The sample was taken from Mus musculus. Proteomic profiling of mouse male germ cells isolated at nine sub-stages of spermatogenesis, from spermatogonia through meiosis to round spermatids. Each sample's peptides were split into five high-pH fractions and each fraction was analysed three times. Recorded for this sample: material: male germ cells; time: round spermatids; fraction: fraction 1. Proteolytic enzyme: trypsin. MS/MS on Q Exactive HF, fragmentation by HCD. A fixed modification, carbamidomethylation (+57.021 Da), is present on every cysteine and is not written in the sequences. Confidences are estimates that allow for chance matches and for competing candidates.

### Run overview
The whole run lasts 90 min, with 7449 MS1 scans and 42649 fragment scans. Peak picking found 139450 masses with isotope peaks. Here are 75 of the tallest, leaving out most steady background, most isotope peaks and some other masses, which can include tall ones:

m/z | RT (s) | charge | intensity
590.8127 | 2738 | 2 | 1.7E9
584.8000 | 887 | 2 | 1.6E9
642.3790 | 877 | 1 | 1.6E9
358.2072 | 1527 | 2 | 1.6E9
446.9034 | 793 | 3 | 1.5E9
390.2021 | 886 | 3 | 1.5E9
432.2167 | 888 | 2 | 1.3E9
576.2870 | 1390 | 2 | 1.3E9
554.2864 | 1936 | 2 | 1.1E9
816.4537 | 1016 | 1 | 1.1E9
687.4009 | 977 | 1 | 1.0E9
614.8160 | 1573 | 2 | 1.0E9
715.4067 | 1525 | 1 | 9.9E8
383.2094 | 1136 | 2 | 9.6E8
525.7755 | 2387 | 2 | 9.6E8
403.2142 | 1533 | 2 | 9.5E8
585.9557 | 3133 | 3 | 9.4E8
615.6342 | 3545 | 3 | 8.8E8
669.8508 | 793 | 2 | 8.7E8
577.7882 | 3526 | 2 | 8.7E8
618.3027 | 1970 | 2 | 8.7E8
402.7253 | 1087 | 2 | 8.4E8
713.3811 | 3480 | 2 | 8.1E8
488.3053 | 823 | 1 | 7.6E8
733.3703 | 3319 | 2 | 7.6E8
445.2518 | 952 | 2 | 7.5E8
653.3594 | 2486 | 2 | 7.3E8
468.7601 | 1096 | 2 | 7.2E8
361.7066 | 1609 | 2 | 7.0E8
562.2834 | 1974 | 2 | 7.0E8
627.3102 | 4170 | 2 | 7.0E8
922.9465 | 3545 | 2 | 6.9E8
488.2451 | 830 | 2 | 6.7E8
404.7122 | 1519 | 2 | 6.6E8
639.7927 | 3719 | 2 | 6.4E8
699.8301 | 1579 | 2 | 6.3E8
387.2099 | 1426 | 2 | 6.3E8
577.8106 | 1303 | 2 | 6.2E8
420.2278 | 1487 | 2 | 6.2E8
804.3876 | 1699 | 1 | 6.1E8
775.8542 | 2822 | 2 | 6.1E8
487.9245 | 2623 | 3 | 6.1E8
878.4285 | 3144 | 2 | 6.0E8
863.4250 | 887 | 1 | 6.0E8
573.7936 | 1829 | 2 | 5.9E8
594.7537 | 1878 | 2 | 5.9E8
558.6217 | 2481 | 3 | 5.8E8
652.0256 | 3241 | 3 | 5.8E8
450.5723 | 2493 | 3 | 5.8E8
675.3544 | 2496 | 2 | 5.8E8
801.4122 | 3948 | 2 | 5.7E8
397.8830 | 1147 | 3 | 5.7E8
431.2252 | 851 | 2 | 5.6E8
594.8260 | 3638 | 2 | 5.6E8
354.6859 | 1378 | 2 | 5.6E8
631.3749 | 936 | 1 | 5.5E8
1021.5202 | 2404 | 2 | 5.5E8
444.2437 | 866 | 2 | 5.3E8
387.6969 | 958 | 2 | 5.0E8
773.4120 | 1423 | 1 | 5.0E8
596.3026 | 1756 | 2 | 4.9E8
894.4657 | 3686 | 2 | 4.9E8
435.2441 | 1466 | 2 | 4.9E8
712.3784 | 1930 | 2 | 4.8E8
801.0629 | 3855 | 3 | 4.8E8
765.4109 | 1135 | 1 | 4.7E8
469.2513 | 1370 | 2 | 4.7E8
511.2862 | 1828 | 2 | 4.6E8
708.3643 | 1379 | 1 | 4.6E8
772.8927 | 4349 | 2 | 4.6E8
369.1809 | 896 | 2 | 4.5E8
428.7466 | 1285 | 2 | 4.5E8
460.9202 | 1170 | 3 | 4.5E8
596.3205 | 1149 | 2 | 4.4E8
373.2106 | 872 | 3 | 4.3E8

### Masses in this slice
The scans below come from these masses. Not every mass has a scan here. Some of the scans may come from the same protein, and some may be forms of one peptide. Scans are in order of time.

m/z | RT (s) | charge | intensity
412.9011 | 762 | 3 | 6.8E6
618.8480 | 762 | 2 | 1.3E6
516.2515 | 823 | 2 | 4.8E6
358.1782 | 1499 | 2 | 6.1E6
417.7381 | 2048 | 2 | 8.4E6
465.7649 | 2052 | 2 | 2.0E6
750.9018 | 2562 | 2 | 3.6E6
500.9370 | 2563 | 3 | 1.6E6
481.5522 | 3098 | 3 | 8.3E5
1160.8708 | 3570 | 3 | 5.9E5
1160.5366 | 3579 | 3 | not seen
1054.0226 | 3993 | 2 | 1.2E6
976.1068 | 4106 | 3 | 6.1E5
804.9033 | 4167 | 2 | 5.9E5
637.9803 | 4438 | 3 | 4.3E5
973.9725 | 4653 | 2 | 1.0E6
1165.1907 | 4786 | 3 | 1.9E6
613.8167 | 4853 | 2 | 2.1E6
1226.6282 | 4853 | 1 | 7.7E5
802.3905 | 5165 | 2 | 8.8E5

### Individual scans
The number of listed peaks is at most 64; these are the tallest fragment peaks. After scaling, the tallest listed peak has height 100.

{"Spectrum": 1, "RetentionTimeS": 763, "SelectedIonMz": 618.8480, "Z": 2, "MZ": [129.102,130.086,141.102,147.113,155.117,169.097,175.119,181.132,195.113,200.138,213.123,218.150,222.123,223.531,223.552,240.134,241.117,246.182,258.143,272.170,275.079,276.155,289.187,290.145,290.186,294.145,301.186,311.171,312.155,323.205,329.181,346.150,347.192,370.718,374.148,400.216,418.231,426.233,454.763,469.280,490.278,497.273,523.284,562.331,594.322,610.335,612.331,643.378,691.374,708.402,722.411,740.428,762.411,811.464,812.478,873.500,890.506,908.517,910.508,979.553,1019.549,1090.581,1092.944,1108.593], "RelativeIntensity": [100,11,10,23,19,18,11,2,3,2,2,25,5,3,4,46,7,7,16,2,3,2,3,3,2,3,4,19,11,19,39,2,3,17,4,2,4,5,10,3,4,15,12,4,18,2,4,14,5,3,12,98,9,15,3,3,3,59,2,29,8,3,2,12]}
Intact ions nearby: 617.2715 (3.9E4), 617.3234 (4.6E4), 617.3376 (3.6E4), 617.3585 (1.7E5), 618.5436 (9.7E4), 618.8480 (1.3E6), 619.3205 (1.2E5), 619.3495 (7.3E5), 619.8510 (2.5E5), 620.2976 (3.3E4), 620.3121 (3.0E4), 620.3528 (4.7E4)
Top candidate: KEAPAPPKAEAK
Confidence in the match: 99%
Not ruled out: -
From: Large ribosomal subunit protein uL23 (Rpl23a, P62751)
Fragment annotation: 147.113 y1, 218.150 y2, 347.192 y3, 418.231 y4, 643.378 y6, 740.428 y7, 370.718 y7++, 811.464 y8, 908.517 y9, 454.763 y9++, 979.553 y10, 490.278 y10++, 1108.593 y11, 258.143 b2, 329.181 b3, 426.233 b4, 497.273 b5, 594.322 b6, 691.374 b7, 890.506 b9, 1019.549 b10, 1090.581 b11, 129.102 y1-H2O, 130.086 y1-NH3, 200.138 y2-H2O, 400.216 y4-H2O, 722.411 y7-H2O, 240.134 b2-H2O, 241.117 b2-NH3, 311.171 b3-H2O, 312.155 b3-NH3, 301.186 a3, 610.335 p-NH3++, 141.102 AP-CO internal, 169.097 AP internal, 195.113 PP internal, 323.205 PPK internal, 523.284 PPKAE internal, 562.331 PAPPKA internal

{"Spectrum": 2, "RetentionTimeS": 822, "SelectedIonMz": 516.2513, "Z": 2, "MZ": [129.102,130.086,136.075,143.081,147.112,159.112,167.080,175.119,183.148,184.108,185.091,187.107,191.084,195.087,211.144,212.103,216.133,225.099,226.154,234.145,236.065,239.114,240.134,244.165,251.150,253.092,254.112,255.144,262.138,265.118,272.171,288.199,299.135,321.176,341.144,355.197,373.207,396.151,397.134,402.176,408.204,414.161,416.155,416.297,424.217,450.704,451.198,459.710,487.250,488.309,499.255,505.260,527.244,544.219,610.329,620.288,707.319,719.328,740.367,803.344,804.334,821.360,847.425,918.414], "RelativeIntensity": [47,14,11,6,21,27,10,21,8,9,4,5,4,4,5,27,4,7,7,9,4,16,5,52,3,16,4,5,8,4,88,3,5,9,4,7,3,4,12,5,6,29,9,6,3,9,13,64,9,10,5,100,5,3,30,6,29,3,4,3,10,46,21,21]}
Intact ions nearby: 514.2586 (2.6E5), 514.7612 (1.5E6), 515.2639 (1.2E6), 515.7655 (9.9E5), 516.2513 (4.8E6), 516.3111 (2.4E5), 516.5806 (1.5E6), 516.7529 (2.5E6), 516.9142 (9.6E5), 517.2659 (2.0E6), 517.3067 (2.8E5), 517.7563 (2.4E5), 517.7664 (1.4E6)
Top candidate: IPNSDPSSSK
Confidence in the match: 99%
Not ruled out: -
From: Squalene synthase (Fdft1, P53798)
Fragment annotation: 147.112 y1, 234.145 y2, 321.176 y3, 408.204 y4, 505.260 y5, 620.288 y6, 707.319 y7, 821.360 y8, 918.414 y9, 459.710 y9++, 211.144 b2, 527.244 b5, 129.102 y1-H2O, 130.086 y1-NH3, 216.133 y2-H2O, 487.250 y5-H2O, 803.344 y8-H2O, 804.334 y8-NH3, 402.176 y8-H2O++, 450.704 y9-H2O++, 451.198 y9-NH3++, 183.148 a2, 167.080 PS-H2O internal, 184.108 PN-CO internal, 185.091 PS internal, 212.103 PN internal, 299.135 PNS internal, 414.161 PNSD internal

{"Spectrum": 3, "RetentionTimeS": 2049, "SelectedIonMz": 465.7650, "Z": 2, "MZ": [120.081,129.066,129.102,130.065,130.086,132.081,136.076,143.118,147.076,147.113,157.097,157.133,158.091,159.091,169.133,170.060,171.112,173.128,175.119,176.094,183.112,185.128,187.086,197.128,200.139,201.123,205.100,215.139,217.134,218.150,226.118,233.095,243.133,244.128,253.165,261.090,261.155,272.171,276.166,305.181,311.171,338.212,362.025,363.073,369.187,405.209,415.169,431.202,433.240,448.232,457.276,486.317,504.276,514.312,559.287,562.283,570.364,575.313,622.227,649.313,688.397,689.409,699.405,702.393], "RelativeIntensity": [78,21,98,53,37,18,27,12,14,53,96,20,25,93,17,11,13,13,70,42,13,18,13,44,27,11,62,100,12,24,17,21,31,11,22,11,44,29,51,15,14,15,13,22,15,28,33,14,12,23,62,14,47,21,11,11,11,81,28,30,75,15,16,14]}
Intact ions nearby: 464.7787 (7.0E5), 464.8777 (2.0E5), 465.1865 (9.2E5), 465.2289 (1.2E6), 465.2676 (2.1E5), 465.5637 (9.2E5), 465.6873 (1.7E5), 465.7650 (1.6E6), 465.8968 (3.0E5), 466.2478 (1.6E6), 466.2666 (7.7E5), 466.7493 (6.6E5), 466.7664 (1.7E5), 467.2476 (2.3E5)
Top candidate: EILAVETR
Confidence in the match: 99%
Not ruled out: -
From: Tectonic-2 (Tctn2, Q2MV57)
Fragment annotation: 175.119 y1, 276.166 y2, 405.209 y3, 504.276 y4, 575.313 y5, 688.397 y6, 243.133 b2, 158.091 y1-NH3, 244.128 y4-NH3++, 215.139 a2

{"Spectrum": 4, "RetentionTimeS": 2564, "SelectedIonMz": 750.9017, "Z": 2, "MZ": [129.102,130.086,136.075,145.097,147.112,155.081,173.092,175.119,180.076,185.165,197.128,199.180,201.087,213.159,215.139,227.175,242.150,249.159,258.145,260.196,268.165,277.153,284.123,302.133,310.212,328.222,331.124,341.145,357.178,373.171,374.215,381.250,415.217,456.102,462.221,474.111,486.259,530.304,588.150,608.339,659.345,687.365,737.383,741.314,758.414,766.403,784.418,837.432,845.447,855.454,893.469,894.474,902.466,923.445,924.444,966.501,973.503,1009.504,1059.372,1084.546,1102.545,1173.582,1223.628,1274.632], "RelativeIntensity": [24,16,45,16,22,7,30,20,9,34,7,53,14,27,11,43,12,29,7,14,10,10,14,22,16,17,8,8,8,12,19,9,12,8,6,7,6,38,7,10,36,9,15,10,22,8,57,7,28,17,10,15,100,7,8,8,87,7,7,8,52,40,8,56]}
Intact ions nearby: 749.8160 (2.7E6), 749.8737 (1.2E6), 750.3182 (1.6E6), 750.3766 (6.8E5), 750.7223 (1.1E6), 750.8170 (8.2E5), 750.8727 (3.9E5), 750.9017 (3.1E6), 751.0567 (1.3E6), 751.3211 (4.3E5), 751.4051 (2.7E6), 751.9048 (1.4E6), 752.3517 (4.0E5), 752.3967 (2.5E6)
Top candidate: ILTAEAGSVEGVAQR
Confidence in the match: 99%
Not ruled out: -
From: Tectonic-2 (Tctn2, Q2MV57)
Fragment annotation: 175.119 y1, 374.215 y3, 530.304 y5, 659.345 y6, 758.414 y7, 845.447 y8, 902.466 y9, 973.503 y10, 1102.545 y11, 1173.582 y12, 1274.632 y13, 227.175 b2, 328.222 b3, 310.212 b3-H2O, 381.250 b4-H2O, 199.180 a2, 145.097 TA-CO internal, 155.081 TA-H2O internal, 173.092 TA internal, 197.128 LT-H2O internal, 201.087 AE internal, 215.139 LT internal, 284.123 TAE-H2O internal, 302.133 TAE internal, 357.178 EGVA internal, 373.171 TAEA internal, 415.217 LTAE internal

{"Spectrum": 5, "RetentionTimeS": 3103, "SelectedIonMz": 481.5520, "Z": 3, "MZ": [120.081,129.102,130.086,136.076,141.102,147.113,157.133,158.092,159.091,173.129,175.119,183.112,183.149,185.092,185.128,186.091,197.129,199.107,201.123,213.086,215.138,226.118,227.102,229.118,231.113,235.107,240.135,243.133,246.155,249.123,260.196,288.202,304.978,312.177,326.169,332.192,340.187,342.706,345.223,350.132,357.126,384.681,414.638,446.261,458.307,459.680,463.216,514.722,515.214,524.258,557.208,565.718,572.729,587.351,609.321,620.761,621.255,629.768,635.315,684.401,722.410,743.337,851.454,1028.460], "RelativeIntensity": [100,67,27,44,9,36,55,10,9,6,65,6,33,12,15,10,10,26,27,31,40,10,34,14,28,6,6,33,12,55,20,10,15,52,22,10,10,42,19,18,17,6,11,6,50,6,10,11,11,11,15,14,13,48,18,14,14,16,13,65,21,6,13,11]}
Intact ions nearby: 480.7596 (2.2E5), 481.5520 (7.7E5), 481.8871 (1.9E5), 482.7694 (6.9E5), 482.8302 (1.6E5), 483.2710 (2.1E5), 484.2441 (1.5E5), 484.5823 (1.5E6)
Top candidate: LAPDYDALDVANK, carrying a calcium ion in place of two protons (+37.947 Da) at an undetermined site
Confidence in the match: 40%
Not ruled out: -
From: Large ribosomal subunit protein uL23 (Rpl23a, P62751), if the peptide is right
Fragment annotation: 147.113 y1, 332.192 y3, 384.681 y7++, 629.768 y11++, 185.128 b2, 129.102 y1-H2O, 130.086 y1-NH3, 514.722 y9-H2O++, 515.214 y9-NH3++, 572.729 y10-NH3++, 620.761 y11-H2O++, 621.255 y11-NH3++, 157.133 a2, 136.076 Imm-Y

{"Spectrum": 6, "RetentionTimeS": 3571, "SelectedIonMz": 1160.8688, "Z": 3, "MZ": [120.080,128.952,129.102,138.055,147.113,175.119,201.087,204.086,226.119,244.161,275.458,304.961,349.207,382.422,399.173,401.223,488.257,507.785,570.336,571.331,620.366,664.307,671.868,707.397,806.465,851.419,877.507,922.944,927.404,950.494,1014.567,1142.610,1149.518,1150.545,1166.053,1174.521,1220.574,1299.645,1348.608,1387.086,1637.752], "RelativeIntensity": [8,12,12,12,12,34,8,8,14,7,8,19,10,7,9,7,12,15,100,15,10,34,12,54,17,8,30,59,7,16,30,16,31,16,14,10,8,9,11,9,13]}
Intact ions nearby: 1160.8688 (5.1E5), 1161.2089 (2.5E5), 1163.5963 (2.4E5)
Top candidate: RGTFSDQELDAQSLDDEDDSLQHAVHPALNR picked at isotope +1
Confidence in the match: 90%
Not ruled out: -
From: SLAIN motif-containing protein 2 (Slain2, Q8CI08)
Fragment annotation: 175.119 y1, 570.336 y5, 707.397 y6, 806.465 y7, 877.507 y8, 1014.567 y9, 507.785 y9++, 1142.610 y10, 671.868 y12++, 851.419 y15++, 1166.053 y21++, 664.307 b6, 1149.518 b10, 1220.574 b11, 1348.608 b12, 120.080 Imm-F

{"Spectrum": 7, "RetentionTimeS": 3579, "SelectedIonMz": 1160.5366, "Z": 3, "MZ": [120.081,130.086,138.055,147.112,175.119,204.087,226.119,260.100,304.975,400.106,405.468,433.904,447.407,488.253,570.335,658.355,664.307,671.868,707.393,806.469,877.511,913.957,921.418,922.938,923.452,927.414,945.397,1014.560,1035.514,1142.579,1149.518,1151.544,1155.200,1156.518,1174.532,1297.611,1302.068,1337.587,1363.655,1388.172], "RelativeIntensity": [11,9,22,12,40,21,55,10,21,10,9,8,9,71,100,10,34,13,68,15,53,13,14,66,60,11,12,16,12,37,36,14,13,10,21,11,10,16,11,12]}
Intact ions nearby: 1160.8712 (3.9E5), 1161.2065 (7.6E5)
Top candidate: RGTFSDQELDAQSLDDEDDSLQHAVHPALNR
Confidence in the match: 90%
Not ruled out: -
From: SLAIN motif-containing protein 2 (Slain2, Q8CI08)
Fragment annotation: 175.119 y1, 570.335 y5, 707.393 y6, 806.469 y7, 877.511 y8, 1014.560 y9, 671.868 y12++, 664.307 b6, 921.418 b8, 1149.518 b10, 1302.068 b23++, 1337.587 b24++, 945.397 b17-H2O++, 120.081 Imm-F

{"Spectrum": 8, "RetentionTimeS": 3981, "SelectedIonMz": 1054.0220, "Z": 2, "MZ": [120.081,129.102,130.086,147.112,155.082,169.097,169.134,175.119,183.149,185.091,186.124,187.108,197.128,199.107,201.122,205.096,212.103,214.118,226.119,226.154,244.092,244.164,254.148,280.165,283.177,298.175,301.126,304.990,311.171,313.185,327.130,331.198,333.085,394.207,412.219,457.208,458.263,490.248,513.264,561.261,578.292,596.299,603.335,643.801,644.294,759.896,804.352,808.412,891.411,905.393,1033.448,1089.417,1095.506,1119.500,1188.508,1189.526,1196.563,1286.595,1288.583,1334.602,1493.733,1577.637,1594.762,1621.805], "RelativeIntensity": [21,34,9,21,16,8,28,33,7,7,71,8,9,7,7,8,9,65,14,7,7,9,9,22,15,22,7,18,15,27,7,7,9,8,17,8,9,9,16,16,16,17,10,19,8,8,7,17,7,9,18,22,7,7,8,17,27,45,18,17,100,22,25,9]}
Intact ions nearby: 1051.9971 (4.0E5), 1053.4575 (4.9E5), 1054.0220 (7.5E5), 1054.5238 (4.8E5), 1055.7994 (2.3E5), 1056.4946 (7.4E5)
Top candidate: TTGGPVTPTVTYEEAIDLDK
Confidence in the match: 90%
Not ruled out: -
From: Tectonic-2 (Tctn2, Q2MV57)
Fragment annotation: 147.112 y1, 490.248 y4, 603.335 y5, 1095.506 y9, 1196.563 y10, 1493.733 y13, 1594.762 y14, 513.264 b6, 129.102 y1-H2O, 130.086 y1-NH3, 185.091 b2-H2O, 596.299 b7-H2O, 212.103 GGP internal, 254.148 GPV internal, 280.165 PVT-H2O internal, 298.175 PVT internal, 311.171 GGPV internal

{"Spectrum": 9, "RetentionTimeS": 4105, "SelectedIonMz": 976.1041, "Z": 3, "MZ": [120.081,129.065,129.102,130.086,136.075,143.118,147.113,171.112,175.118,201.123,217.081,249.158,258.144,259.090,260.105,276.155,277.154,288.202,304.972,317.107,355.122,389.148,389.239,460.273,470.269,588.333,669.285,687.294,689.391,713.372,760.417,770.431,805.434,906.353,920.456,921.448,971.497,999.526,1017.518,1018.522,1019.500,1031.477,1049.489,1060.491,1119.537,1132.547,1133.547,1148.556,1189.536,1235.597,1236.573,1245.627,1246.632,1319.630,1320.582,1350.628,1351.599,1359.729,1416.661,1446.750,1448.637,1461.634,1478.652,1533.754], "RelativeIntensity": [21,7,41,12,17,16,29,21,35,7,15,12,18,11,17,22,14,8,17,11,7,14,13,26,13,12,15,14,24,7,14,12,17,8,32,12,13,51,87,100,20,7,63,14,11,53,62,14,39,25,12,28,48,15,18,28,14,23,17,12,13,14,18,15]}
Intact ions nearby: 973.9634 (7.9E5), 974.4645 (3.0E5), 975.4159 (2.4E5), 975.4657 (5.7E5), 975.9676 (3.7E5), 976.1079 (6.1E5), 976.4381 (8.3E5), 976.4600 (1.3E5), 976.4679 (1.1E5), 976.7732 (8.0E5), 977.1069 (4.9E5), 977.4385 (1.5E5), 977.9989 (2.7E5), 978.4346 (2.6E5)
Top candidate: AVIKN[Deamidated]ADMSEEMQQDSVECATQALEK
Confidence in the match: 90%
Not ruled out: -
From: Dynein light chain 1, cytoplasmic (Dynll1, P63168)
Fragment annotation: 147.113 y1, 276.155 y2, 389.239 y3, 460.273 y4, 588.333 y5, 689.391 y6, 760.417 y7, 920.456 y8, 1049.489 y9, 1148.556 y10, 1235.597 y11, 1350.628 y12, 171.112 b2, 713.372 b7, 1060.491 b10, 1189.536 b11, 1320.582 b12, 1448.637 b13, 129.102 y1-H2O, 130.086 y1-NH3, 258.144 y2-H2O, 1031.477 y9-H2O, 1461.634 y13-NH3, 143.118 a2, 389.148 EMQ internal

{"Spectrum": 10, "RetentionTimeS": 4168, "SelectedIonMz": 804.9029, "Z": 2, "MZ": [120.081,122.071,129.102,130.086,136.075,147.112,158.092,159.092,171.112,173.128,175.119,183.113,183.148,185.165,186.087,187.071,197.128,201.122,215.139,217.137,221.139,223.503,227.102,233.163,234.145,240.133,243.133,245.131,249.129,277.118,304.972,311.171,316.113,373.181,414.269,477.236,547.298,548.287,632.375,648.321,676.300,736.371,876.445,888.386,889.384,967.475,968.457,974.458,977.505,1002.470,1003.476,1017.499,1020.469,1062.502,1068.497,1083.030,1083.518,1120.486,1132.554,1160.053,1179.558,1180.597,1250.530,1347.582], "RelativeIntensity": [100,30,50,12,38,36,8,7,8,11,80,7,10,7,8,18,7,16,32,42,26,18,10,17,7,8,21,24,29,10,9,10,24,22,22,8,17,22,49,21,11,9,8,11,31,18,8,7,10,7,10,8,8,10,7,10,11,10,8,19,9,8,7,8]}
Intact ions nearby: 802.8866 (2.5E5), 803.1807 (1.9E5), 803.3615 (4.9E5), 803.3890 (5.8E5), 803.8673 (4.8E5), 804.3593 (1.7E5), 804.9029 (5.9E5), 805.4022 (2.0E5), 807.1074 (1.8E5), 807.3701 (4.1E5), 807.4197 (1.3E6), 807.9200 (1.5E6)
Top candidate: unknown

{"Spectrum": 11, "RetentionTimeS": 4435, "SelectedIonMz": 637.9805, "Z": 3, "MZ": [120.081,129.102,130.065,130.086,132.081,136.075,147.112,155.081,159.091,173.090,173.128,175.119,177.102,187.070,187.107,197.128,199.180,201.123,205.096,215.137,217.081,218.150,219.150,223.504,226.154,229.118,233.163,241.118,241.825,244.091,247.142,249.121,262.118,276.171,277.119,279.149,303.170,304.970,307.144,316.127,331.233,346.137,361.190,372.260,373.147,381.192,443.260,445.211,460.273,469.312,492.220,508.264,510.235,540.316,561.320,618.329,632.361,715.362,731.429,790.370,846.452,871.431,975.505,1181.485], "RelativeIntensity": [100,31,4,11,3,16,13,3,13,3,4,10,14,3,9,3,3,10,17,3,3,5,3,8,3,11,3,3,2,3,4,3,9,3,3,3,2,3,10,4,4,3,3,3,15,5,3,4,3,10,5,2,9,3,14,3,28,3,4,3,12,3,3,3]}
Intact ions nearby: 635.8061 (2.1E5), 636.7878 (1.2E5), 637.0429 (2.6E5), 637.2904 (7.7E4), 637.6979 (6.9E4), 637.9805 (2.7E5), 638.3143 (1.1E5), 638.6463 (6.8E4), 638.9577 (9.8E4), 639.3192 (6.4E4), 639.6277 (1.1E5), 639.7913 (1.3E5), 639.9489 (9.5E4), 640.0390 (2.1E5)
Top candidate: FKDVQDGFEDVATELAK
Confidence in the match: 99%
Not ruled out: -
From: Leucine-rich repeat and coiled-coil domain-containing protein 1 (Lrrcc1, Q69ZB0)
Fragment annotation: 147.112 y1, 218.150 y2, 331.233 y3, 460.273 y4, 561.320 y5, 632.361 y6, 731.429 y7, 846.452 y8, 975.505 y9, 276.171 b2, 618.329 b5, 790.370 b7, 129.102 y1-H2O, 130.086 y1-NH3, 201.123 y2-NH3, 155.081 AT-H2O internal, 173.090 AT internal, 177.102 GF-CO internal, 205.096 GF internal, 244.091 QD internal, 249.121 FE-CO internal, 277.119 FE internal, 120.081 Imm-F

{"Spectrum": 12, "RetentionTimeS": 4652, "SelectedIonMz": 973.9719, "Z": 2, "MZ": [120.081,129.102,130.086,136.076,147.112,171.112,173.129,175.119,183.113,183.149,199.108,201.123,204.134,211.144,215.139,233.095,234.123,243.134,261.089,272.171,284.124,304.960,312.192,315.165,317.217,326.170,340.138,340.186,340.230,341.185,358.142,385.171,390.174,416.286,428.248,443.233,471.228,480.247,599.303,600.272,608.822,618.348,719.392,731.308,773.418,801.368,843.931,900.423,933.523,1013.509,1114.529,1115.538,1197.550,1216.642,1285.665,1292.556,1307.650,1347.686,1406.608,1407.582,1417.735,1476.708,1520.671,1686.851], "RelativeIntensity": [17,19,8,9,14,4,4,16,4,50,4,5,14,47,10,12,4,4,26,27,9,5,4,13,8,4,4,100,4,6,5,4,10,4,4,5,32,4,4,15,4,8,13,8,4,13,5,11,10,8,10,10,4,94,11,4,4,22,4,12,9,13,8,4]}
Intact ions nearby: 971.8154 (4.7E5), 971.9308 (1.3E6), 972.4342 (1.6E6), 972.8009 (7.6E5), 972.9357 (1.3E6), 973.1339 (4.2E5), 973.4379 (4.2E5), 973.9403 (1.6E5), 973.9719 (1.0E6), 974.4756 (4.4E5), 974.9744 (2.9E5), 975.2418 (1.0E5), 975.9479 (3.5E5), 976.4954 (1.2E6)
Top candidate: MEPLEMPADTITSDVIGK
Confidence in the match: 99%
Not ruled out: -
From: Cryptochrome-1 (Cry1, P97784)
Fragment annotation: 147.112 y1, 204.134 y2, 317.217 y3, 416.286 y4, 618.348 y6, 719.392 y7, 933.523 y9, 1216.642 y12, 608.822 y12++, 1347.686 y13, 1476.708 y14, 1686.851 y16, 843.931 y16++, 261.089 b2, 358.142 b3, 471.228 b4, 600.272 b5, 731.308 b6, 129.102 y1-H2O, 130.086 y1-NH3, 233.095 a2, 443.233 a4, 284.124 PAD internal, 340.186 EPL internal, 385.171 PADT internal, 599.303 PADTIT internal

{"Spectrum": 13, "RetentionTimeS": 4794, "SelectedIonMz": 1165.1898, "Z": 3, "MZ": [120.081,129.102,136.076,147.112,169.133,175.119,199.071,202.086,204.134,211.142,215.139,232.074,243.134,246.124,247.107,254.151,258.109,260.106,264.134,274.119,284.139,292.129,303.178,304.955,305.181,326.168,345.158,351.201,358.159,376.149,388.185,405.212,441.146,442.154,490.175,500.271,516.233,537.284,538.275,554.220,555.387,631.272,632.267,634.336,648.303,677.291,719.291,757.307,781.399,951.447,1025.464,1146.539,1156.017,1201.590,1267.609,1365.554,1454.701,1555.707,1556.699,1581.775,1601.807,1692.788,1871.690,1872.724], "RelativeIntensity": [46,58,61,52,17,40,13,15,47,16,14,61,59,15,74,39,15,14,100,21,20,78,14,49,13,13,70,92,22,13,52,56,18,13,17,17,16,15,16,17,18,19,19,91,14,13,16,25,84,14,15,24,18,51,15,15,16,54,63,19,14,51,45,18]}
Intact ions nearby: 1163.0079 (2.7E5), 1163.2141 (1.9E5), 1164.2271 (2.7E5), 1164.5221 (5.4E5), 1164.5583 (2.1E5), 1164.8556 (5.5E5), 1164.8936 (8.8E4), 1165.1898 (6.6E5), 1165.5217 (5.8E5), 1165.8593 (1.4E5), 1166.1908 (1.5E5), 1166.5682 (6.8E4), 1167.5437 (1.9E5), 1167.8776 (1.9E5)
Top candidate: QYLEDSSAEASSDLDTSPAAWNKEDFPWFGK picked at isotope +2
Confidence in the match: 90%
Not ruled out: -
From: ATP-dependent DNA helicase Q1 (Recql, Q9Z129)
Fragment annotation: 147.112 y1, 204.134 y2, 351.201 y3, 537.284 y4, 634.336 y5, 781.399 y6, 1025.464 y8, 1267.609 y10, 1692.788 y14, 1156.017 y20++, 292.129 b2, 405.212 b3, 129.102 y1-H2O, 274.119 b2-H2O, 388.185 b3-NH3, 631.272 b5-H2O, 719.291 b6-NH3, 1365.554 b13-H2O, 264.134 a2, 215.139 LE-CO internal, 243.134 LE internal, 284.139 PW internal, 358.159 LED internal, 120.081 Imm-F, 136.076 Imm-Y

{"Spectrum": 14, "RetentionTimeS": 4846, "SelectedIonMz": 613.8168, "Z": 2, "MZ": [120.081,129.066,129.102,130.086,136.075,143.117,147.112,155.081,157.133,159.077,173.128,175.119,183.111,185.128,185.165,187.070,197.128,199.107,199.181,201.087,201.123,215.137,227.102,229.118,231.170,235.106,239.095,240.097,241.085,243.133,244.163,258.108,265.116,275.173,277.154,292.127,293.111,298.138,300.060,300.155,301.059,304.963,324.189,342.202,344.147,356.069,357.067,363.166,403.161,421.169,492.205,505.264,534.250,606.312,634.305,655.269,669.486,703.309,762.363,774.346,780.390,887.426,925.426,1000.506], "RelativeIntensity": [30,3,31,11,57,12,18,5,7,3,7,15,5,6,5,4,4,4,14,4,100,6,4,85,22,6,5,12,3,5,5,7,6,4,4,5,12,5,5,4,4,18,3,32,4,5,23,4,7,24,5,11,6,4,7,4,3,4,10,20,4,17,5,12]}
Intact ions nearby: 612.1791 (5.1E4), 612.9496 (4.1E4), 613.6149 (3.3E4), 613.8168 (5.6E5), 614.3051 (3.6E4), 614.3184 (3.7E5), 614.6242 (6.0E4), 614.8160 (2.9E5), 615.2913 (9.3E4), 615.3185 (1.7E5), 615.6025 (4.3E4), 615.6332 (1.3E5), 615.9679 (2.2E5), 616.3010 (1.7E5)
Top candidate: DLLYEQYAIV
Confidence in the match: 99%
Not ruled out: -
From: Cleavage and polyadenylation specificity factor subunit 2 (Cpsf2, O35218)
Fragment annotation: 231.170 y2, 229.118 b2, 342.202 b3, 505.264 b4, 634.305 b5, 762.363 b6, 925.426 b7, 324.189 b3-H2O, 201.123 a2, 606.312 a5, 157.133 AI-CO internal, 185.128 AI internal, 235.106 YA internal, 240.097 EQ-H2O internal, 258.108 EQ internal, 265.116 YE-CO internal, 277.154 LY internal, 292.127 QY internal, 293.111 YE internal, 363.166 QYA internal, 403.161 YEQ-H2O internal, 421.169 YEQ internal, 492.205 EQYA internal, 534.250 LYEQ internal, 136.075 Imm-Y

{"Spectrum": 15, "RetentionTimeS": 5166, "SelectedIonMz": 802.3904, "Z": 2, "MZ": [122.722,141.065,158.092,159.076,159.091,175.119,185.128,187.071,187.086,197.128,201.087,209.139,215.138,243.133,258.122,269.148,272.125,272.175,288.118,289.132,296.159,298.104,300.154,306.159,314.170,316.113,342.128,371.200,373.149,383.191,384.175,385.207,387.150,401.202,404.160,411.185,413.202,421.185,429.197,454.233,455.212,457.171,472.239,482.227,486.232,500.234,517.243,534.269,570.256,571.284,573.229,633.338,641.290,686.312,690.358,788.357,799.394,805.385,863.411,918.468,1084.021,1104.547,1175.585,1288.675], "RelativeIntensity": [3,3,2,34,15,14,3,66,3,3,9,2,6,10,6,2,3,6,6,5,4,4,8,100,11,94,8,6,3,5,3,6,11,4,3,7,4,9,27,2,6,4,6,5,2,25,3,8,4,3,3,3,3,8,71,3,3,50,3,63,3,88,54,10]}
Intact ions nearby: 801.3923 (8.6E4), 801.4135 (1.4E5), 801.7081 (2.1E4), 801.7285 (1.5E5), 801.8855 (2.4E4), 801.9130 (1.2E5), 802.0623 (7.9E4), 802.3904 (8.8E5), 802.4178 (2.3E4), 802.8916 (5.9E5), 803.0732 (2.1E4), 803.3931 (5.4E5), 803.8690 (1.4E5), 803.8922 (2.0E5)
Top candidate: DAELAWIDGVLDMR
Confidence in the match: 99%
Not ruled out: -
From: Cleavage and polyadenylation specificity factor subunit 2 (Cpsf2, O35218)
Fragment annotation: 175.119 y1, 306.159 y2, 421.185 y3, 534.269 y4, 633.338 y5, 690.358 y6, 805.385 y7, 918.468 y8, 1104.547 y9, 1175.585 y10, 1288.675 y11, 187.071 b2, 316.113 b3, 429.197 b4, 500.234 b5, 686.312 b6, 799.394 b7, 158.092 y1-NH3, 289.132 y2-NH3, 404.160 y3-NH3, 517.243 y4-NH3, 788.357 y7-NH3, 298.104 b3-H2O, 411.185 b4-H2O, 482.227 b5-H2O, 159.076 a2, 288.118 a3, 401.202 a4, 472.239 a5, 185.128 LA internal, 201.087 AE internal, 215.138 EL-CO internal, 243.133 EL internal, 258.122 AW internal, 272.125 DGV internal, 296.159 AEL-H2O internal, 314.170 AEL internal, 385.207 AELA internal, 486.232 AWID internal, 159.091 Imm-W

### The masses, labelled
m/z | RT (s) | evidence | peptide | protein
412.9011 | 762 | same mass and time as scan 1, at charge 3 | KEAPAPPKAEAK | Rpl23a
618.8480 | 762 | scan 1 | KEAPAPPKAEAK | Rpl23a
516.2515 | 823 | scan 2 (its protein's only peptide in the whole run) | IPNSDPSSSK | Fdft1 (rests on one peptide)
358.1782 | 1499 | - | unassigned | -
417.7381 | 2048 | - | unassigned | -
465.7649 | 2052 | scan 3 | EILAVETR | Tctn2
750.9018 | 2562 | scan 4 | ILTAEAGSVEGVAQR | Tctn2
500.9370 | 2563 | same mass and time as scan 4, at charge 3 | ILTAEAGSVEGVAQR | Tctn2
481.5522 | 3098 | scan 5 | LAPDYDALDVANK + a calcium ion in place of two protons (+37.947 Da) (site open) (only a guess) | Rpl23a, if the peptide is right
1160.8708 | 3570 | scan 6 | RGTFSDQELDAQSLDDEDDSLQHAVHPALNR picked at isotope +1 | Slain2
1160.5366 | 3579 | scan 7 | RGTFSDQELDAQSLDDEDDSLQHAVHPALNR | Slain2
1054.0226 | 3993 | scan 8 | TTGGPVTPTVTYEEAIDLDK | Tctn2
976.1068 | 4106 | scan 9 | AVIKN[Deamidated]ADMSEEMQQDSVECATQALEK | Dynll1
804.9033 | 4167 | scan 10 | unassigned | -
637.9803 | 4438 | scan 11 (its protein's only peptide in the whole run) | FKDVQDGFEDVATELAK | Lrrcc1 (rests on one peptide)
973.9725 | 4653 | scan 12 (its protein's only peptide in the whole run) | MEPLEMPADTITSDVIGK | Cry1 (rests on one peptide)
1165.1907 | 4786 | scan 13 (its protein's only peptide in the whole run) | QYLEDSSAEASSDLDTSPAAWNKEDFPWFGK picked at isotope +2 | Recql (rests on one peptide)
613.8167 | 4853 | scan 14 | DLLYEQYAIV | Cpsf2
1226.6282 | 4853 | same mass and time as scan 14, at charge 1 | DLLYEQYAIV | Cpsf2
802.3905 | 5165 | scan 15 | DAELAWIDGVLDMR | Cpsf2

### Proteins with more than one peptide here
- Scans 3, 4 and 8: 3 peptides of Tectonic-2 (Tctn2, Q2MV57). These scans cover residues 340-359 and 565-587 of its 700 residues.
- Scans 14 and 15: 2 peptides of Cleavage and polyadenylation specificity factor subunit 2 (Cpsf2, O35218). These scans cover residues 625-638 and 773-782 of its 782 residues.